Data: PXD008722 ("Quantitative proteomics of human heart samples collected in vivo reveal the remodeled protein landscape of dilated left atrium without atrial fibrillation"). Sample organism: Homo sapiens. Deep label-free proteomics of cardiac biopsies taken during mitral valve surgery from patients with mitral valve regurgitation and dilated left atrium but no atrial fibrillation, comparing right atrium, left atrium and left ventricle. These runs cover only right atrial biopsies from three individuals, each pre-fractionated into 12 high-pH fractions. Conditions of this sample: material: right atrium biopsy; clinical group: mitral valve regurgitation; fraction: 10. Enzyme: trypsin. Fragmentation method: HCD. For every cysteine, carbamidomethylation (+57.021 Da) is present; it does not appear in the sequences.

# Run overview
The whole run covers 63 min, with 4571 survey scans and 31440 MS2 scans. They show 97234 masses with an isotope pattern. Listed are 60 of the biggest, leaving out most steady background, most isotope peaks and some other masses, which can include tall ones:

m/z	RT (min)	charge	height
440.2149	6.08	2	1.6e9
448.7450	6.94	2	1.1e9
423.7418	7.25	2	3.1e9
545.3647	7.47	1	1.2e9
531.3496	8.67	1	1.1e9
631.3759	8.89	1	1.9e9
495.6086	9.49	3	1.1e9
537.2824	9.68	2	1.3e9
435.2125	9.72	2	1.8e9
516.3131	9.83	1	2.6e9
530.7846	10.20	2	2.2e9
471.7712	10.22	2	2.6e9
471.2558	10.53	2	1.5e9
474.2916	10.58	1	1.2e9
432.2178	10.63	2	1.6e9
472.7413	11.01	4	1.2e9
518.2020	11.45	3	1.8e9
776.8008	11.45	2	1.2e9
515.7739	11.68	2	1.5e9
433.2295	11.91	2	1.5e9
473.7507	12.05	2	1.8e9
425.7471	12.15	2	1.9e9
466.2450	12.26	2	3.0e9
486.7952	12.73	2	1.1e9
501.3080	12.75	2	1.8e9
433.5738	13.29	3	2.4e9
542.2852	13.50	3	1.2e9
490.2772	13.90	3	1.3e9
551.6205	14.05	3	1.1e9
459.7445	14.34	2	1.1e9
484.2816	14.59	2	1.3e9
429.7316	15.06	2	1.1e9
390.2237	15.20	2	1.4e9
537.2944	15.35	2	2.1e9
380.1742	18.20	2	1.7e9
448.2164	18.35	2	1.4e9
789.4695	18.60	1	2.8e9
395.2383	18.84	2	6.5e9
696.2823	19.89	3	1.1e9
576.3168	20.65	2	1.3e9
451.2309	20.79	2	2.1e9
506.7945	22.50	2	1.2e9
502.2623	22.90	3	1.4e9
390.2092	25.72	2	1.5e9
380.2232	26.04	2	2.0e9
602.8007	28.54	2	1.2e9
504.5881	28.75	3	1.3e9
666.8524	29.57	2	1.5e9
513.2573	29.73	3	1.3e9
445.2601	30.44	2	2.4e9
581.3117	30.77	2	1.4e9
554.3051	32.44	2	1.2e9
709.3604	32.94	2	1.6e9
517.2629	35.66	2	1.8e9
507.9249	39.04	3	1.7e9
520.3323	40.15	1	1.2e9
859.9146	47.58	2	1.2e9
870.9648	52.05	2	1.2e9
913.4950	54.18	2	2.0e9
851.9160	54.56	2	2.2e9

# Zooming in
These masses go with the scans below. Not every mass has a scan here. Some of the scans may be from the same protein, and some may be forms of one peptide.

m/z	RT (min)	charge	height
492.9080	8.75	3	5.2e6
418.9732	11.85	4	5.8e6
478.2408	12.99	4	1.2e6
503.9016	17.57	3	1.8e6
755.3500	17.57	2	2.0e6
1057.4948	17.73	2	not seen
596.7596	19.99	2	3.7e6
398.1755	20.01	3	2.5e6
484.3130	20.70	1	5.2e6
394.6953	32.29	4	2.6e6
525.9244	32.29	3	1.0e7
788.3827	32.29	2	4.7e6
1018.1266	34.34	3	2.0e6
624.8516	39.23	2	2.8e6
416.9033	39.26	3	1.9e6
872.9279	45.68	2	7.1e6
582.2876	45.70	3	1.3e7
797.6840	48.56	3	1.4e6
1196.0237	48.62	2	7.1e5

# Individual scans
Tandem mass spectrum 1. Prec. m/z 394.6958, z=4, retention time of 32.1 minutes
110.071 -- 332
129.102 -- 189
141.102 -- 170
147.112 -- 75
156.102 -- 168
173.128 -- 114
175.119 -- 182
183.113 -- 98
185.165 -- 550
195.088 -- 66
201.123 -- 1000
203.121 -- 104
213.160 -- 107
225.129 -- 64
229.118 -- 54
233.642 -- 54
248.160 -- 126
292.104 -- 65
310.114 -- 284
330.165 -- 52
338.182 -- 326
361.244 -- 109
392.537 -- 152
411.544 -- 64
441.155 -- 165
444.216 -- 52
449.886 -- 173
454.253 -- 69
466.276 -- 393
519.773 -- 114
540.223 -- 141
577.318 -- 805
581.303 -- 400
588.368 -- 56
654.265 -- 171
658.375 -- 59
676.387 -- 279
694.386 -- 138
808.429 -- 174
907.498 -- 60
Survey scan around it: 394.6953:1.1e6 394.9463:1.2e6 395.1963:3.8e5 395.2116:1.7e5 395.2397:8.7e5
Peptide matches:
#1 DIDGHMVNLDKYR 99%
Protein: Phospholipid hydroperoxide glutathione peroxidase GPX4 (GPX4, P36969)
Peak annotations:
Imm-H 110.071
y1 175.119
int. GH 195.088
a2 201.123
y3-NH3²⁺ 225.129
b2 229.118
y3²⁺ 233.642
int. DGH 310.114
y2 338.182
y9³⁺ 392.537
y10³⁺ 411.544
int. DGHM 441.155
y11³⁺ 449.886
y7²⁺ 454.253
y3 466.276
y8²⁺ 519.773
y4 581.303
y5 694.386
y6 808.429
y7 907.498

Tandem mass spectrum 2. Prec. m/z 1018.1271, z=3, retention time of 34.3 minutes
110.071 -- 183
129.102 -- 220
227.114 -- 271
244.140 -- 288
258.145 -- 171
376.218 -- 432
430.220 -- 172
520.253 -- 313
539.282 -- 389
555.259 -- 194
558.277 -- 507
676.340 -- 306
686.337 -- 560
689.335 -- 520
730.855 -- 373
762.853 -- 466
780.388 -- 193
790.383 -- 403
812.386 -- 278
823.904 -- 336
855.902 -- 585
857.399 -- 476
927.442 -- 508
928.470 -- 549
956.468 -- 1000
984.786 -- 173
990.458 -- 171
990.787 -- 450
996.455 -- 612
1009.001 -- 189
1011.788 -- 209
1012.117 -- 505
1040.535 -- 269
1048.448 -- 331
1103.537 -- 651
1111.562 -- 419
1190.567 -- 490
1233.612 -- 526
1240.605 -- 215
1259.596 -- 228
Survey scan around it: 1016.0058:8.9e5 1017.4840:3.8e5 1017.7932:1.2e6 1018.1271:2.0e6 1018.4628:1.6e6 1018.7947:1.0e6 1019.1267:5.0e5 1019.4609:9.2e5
Peptide matches: no confident match

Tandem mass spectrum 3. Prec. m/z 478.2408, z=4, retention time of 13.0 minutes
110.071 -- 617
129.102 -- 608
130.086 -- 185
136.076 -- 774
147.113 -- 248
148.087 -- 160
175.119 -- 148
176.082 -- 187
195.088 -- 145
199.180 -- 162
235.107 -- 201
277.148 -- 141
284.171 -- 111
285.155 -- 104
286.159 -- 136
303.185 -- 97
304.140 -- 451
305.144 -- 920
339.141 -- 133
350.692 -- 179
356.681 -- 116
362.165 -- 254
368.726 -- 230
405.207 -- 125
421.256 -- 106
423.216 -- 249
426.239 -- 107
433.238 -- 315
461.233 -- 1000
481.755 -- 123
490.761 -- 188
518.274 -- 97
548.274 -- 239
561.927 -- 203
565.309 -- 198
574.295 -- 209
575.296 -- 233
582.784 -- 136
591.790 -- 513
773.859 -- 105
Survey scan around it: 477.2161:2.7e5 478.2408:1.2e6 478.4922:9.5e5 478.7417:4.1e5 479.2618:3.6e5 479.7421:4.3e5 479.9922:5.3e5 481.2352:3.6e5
Peptide matches:
#1 IIHGSGYSDEDKRGFTK 90%
#2 IIHGSGYSDEDRKGFTK 10%
Protein: Guanine nucleotide-binding protein G(q) subunit alpha (GNAQ, P50148)
Peak annotations (best match):
Imm-H 110.071
y1-H2O 129.102
y1-NH3 130.086
Imm-Y 136.076
y1 147.113
a2 199.180
int. HGSG 339.141
y6²⁺ 368.726
b4 421.256
y7²⁺ 426.239
y8-H2O²⁺ 481.755
y8²⁺ 490.761
y9²⁺ 548.274
y15³⁺ 561.927
b6 565.309
y10-H2O²⁺ 582.784
y10²⁺ 591.790
y14²⁺ 773.859

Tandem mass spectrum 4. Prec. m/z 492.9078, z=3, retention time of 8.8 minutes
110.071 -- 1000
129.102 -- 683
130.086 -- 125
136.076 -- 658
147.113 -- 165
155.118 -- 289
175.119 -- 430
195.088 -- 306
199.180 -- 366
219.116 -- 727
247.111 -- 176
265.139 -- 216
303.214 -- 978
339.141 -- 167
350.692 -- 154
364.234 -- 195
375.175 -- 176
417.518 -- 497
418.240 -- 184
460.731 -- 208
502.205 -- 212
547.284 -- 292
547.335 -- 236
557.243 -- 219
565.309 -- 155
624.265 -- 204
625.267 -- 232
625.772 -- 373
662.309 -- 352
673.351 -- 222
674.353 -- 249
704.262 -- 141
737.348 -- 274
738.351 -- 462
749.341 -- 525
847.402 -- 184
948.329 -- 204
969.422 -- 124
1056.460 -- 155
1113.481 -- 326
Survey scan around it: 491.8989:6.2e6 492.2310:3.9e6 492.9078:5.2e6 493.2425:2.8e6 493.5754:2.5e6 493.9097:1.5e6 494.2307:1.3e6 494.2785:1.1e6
Compared with scan 3, this peptide measures about 433.23 Da lighter. Recurring here: scan 3's b6. Shifted by that mass, divided by the ion's charge: scan 3's y10²⁺ to 375.175 (y6²⁺ here), y14²⁺ to 557.243 (y10²⁺ here), y15³⁺ to 417.518 (y11³⁺ here).
Peptide matches:
#1 IIHGSGYSDEDKR 55%
#2 IIHGSGYSDEDRK 45%
Protein: Guanine nucleotide-binding protein G(q) subunit alpha (GNAQ, P50148), if the peptide is right
Peak annotations (best match):
Imm-H 110.071
Imm-Y 136.076
y1 175.119
int. HG 195.088
a2 199.180
y4-H2O²⁺ 265.139
y2 303.214
int. HGSG 339.141
b3 364.234
y6²⁺ 375.175
y11³⁺ 417.518
y3 418.240
y4 547.284
y10²⁺ 557.243
b6 565.309
y11²⁺ 625.772
y5 662.309
y6 749.341
y8 969.422
y9 1056.460
y10 1113.481

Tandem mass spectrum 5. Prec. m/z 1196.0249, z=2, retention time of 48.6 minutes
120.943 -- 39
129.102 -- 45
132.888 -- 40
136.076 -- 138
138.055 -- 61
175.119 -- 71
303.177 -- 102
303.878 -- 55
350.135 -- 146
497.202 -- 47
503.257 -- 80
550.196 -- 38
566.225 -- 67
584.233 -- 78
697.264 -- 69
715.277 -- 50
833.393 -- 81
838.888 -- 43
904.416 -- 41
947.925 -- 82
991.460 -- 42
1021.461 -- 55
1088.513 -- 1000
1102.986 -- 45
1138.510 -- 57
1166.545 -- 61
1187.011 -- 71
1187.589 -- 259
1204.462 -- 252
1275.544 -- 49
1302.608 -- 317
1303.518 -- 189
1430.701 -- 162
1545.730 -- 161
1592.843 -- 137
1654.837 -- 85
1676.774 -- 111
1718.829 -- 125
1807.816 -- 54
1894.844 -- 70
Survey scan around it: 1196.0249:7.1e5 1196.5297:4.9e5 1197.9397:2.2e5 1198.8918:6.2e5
Peptide matches:
#1 DAYFSMMDKDVPSACAVAEQR 99%
Protein: A-kinase anchor protein SPHKAP (SPHKAP, Q2M3C7)
Peak annotations:
Imm-Y 136.076
y1 175.119
y2 303.177
b3 350.135
b4 497.202
y4 503.257
b5-H2O 566.225
b5 584.233
b6-H2O 697.264
b6 715.277
y7 833.393
y15²⁺ 838.888
y17²⁺ 947.925
y9 991.460
y18²⁺ 1021.461
y10 1088.513
y19²⁺ 1102.986
y20²⁺ 1138.510
precursor-H2O²⁺ 1187.011
y11 1187.589
b10 1204.462
y12 1302.608
y13 1430.701
y14 1545.730
y15 1676.774
y16 1807.816
y17 1894.844

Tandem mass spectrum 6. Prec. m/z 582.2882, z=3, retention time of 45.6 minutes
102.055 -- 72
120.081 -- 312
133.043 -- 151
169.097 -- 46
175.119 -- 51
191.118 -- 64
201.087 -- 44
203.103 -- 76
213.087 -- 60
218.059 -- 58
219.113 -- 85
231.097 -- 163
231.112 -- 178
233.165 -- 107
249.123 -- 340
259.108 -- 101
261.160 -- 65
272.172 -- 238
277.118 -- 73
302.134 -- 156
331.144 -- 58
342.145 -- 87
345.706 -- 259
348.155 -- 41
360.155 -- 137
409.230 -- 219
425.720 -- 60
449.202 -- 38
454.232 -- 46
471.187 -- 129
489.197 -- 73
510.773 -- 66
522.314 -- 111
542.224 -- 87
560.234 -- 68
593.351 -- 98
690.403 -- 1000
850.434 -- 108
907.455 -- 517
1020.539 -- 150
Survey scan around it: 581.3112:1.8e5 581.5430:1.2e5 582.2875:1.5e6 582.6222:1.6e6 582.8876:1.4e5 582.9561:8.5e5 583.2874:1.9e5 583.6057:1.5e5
Peptide matches:
#1 EFTEAFLGCPAIHPR 99%
Protein: N-acetylmuramoyl-L-alanine amidase (PGLYRP2, Q96PD5)
Peak annotations:
a1 102.055
Imm-F 120.081
Imm-C(cam) 133.043
int. PA 169.097
y1 175.119
int. AF-CO 191.118
int. EA 201.087
int. TE-CO 203.103
int. TE-H2O 213.087
int. GC 218.059
int. AF 219.113
int. TE 231.097
int. FL-CO 233.165
a2 249.123
b2-H2O 259.108
int. FL 261.160
y2 272.172
b2 277.118
int. TEA 302.134
int. LGC 331.144
y6²⁺ 345.706
int. EAF 348.155
b3-H2O 360.155
y3 409.230
y7²⁺ 425.720
int. FTEA 449.202
y8²⁺ 454.232
b4-H2O 489.197
y9²⁺ 510.773
y4 522.314
b5-H2O 560.234
y5 593.351
y6 690.403
y7 850.434
y8 907.455
y9 1020.539

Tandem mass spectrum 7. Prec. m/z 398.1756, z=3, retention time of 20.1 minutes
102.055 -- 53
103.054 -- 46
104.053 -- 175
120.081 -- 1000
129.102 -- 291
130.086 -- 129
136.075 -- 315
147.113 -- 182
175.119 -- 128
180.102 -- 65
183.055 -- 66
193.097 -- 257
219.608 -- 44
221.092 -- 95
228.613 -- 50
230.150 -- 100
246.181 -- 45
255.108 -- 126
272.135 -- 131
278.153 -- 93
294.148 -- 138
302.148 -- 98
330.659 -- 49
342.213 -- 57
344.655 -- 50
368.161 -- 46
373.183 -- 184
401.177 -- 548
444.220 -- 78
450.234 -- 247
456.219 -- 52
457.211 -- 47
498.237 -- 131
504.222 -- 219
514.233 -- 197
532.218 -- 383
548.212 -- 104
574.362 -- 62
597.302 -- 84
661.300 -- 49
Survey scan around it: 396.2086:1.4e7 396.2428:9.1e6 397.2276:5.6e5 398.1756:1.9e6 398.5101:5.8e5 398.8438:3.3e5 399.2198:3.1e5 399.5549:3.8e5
Peptide matches:
#1 DREMFGYM[Oxidation]K 99%
Protein: NADH dehydrogenase [ubiquinone] 1 subunit C2 (NDUFC2, O95298) (or a close relative)
Peak annotations:
Imm-E 102.055
Imm-M 104.053
Imm-F 120.081
y1-H2O 129.102
y1-NH3 130.086
Imm-Y 136.075
y1 147.113
int. GY-CO 193.097
int. GY 221.092
y2-CH4SO 230.150
b2-NH3 255.108
b2 272.135
y2 294.148
int. FGY 368.161
a3 373.183
b3 401.177
y4-CH4SO 450.234
y3 457.211
a4 504.222
y4 514.233
b4 532.218
y5-CH4SO 597.302
y5 661.300

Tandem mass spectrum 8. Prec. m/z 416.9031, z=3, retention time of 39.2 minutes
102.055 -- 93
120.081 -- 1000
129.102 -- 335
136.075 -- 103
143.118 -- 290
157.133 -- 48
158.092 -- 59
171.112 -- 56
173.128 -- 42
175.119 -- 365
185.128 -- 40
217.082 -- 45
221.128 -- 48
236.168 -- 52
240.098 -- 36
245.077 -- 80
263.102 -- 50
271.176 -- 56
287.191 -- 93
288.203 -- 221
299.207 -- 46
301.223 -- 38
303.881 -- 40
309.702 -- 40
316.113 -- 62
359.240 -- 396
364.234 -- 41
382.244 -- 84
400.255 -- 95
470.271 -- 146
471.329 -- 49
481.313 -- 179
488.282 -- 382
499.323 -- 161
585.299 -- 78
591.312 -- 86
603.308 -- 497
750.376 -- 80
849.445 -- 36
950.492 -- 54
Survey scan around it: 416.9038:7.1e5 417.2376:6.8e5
Peptide matches:
#1 GLKTVFDEAIR 99%
Protein: Ras-related C3 botulinum toxin substrate 1 (RAC1, P63000) (or a close relative)
Peak annotations:
Imm-E 102.055
Imm-F 120.081
a2 143.118
int. AI-CO 157.133
y1-NH3 158.092
b2 171.112
y1 175.119
int. AI 185.128
int. DE-CO 217.082
int. DE 245.077
int. FD 263.102
y2-NH3 271.176
y2 288.203
b3 299.207
int. DEA 316.113
y3 359.240
b4-H2O 382.244
b4 400.255
y4-H2O 470.271
a5 471.329
b5-H2O 481.313
y4 488.282
b5 499.323
y5-H2O 585.299
y5 603.308
y6 750.376
y7 849.445
y8 950.492

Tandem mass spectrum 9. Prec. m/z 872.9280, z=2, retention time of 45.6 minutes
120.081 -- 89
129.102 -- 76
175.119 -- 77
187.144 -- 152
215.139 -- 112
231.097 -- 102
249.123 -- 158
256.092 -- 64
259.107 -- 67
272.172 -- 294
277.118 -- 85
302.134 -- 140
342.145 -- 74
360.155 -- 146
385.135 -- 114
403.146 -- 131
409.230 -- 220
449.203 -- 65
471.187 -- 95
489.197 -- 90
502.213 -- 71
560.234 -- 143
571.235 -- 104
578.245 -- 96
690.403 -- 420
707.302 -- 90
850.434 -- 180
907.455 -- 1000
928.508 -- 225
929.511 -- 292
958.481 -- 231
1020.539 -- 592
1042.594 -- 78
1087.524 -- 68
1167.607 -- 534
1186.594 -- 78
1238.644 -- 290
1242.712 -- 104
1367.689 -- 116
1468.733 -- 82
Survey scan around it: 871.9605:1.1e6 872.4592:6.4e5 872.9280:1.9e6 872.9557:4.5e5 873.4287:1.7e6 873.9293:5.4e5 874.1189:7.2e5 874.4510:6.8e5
Same neutral mass as scan 6, at another charge and at about the same time. Shared peaks include that scan's b2, y1, y2, y3, y6, y7, y8 and y9.
Peptide matches:
#1 EFTEAFLGCPAIHPR 99%
Protein: N-acetylmuramoyl-L-alanine amidase (PGLYRP2, Q96PD5)
Peak annotations:
Imm-F 120.081
y1 175.119
int. TE 231.097
a2 249.123
b2-H2O 259.107
y2 272.172
b2 277.118
int. TEA 302.134
b3-H2O 360.155
y3 409.230
int. FTEA 449.203
b4-H2O 489.197
b5-H2O 560.234
b5 578.245
y6 690.403
b6-H2O 707.302
y7 850.434
y8 907.455
y9 1020.539
y10 1167.607
y11 1238.644
y12 1367.689
y13 1468.733

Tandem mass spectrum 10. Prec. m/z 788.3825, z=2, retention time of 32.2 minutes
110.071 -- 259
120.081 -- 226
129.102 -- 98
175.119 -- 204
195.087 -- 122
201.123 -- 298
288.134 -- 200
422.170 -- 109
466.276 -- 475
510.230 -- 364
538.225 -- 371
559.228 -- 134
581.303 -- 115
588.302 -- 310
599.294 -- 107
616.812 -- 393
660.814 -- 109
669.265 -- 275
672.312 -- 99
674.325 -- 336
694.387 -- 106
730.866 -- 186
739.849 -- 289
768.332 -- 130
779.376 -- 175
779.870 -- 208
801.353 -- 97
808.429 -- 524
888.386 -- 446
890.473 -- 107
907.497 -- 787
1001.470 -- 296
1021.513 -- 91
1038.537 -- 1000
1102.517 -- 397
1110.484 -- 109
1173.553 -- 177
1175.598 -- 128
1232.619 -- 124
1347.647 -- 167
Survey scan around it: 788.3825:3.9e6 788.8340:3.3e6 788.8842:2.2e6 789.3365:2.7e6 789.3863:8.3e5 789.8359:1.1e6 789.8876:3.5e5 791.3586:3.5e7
The same neutral mass as scan 1, at another charge and at about the same time. Shared peaks include that scan's y1, y3, y4, y5, y6 and y7.
Peptide matches:
#1 DIDGHMVNLDKYR 99%
Protein: Phospholipid hydroperoxide glutathione peroxidase GPX4 (GPX4, P36969)
Peak annotations:
Imm-H 110.071
y1 175.119
int. GH 195.087
a2 201.123
y3 466.276
a5 510.230
b5 538.225
y4 581.303
y9²⁺ 588.302
y10²⁺ 616.812
b6 669.265
y11²⁺ 674.325
y5 694.387
y12²⁺ 730.866
b7 768.332
precursor-H2O²⁺ 779.376
precursor-NH3²⁺ 779.870
y6 808.429
y7-NH3 890.473
y7 907.497
y8-NH3 1021.513
y8 1038.537
b10 1110.484
y9 1175.598
y10 1232.619
y11 1347.647

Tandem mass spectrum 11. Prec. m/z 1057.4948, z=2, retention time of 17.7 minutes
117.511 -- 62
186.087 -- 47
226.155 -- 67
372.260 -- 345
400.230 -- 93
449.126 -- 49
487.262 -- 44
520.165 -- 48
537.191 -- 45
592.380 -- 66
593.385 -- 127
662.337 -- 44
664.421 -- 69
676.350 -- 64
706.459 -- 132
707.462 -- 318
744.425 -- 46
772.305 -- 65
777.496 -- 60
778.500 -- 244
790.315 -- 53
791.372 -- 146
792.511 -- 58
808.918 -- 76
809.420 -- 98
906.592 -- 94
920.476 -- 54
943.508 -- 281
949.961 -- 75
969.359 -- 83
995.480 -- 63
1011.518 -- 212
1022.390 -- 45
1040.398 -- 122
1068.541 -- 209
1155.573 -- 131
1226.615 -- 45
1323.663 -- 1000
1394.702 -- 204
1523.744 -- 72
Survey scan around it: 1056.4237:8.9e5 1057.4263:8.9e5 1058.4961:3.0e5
Peptide matches:
#1 GQSESTEAPASGPPTGTASPQR at M+1 90%
Protein: A-kinase anchor protein SPHKAP (SPHKAP, Q2M3C7)
Peak annotations:
b2 186.087
y3 400.230
y4 487.262
y14²⁺ 662.337
b8-H2O 772.305
b8 790.315
y10 1011.518
y11 1068.541
y12 1155.573
y13 1226.615
y14 1323.663
y15 1394.702
y16 1523.744

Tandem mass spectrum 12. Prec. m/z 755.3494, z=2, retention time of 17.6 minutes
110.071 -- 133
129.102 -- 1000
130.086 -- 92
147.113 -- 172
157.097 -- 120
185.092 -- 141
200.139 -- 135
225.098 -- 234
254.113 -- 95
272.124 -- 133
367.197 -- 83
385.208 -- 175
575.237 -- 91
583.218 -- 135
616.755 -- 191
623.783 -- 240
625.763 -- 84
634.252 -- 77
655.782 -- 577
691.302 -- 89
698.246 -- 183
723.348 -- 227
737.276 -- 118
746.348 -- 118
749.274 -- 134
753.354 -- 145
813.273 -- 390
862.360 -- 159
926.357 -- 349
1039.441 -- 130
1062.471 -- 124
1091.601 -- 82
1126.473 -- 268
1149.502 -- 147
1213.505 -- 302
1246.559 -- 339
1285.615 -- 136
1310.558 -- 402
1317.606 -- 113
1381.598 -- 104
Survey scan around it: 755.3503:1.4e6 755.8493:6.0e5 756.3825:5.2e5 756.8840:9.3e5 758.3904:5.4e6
Peptide matches:
#1 KAPSSLIDDCM[Oxidation]EK 99%
Protein: TBC1 domain family member 4 (TBC1D4, O60343)
Peak annotations:
y1-H2O 129.102
y1-NH3 130.086
y1 147.113
int. PS-CO 157.097
int. PS 185.092
b2 200.139
int. PSS-H2O 254.113
int. PSS 272.124
b4-NH3 367.197
int. PSSL 385.208
y4 583.218
y11-CH4SO²⁺ 623.783
y5-CH4SO 634.252
y11²⁺ 655.782
y12²⁺ 691.302
y5 698.246
precursor-CH4SO²⁺ 723.348
precursor-H2O²⁺ 746.348
y6-CH4SO 749.274
y6 813.273
y7-CH4SO 862.360
y7 926.357
y8 1039.441
y9-CH4SO 1062.471
y9 1126.473
y10-CH4SO 1149.502
y10 1213.505
y11-CH4SO 1246.559
y11 1310.558
y12 1381.598

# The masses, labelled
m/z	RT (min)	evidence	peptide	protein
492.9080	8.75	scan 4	IIHGSGYSDEDKR (uncertain)	GNAQ, if the peptide is right
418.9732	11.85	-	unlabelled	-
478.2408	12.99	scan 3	IIHGSGYSDEDKRGFTK	GNAQ
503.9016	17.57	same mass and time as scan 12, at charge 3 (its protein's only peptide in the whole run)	KAPSSLIDDCM[Oxidation]EK	TBC1D4 (rests on one peptide)
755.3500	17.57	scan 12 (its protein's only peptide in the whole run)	KAPSSLIDDCM[Oxidation]EK	TBC1D4 (rests on one peptide)
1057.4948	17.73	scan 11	GQSESTEAPASGPPTGTASPQR at M+1	SPHKAP
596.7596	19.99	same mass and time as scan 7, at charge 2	DREMFGYM[Oxidation]K	NDUFC2 (or a close relative)
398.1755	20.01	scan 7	DREMFGYM[Oxidation]K	NDUFC2 (or a close relative)
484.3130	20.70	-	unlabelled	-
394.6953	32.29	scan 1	DIDGHMVNLDKYR	GPX4
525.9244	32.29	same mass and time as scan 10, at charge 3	DIDGHMVNLDKYR	GPX4
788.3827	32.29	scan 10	DIDGHMVNLDKYR	GPX4
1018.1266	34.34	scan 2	unlabelled	-
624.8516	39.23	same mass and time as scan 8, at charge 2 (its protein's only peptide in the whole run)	GLKTVFDEAIR	RAC1 (or a close relative) (rests on one peptide)
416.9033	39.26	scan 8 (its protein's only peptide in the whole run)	GLKTVFDEAIR	RAC1 (or a close relative) (rests on one peptide)
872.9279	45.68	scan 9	EFTEAFLGCPAIHPR	PGLYRP2
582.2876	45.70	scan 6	EFTEAFLGCPAIHPR	PGLYRP2
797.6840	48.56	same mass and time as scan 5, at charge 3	DAYFSMMDKDVPSACAVAEQR	SPHKAP
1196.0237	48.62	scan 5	DAYFSMMDKDVPSACAVAEQR	SPHKAP

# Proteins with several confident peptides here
- Scans 5 and 11: 2 peptides of A-kinase anchor protein SPHKAP (SPHKAP, Q2M3C7). These scans cover residues 343-363 and 1585-1606 of its 1700 residues.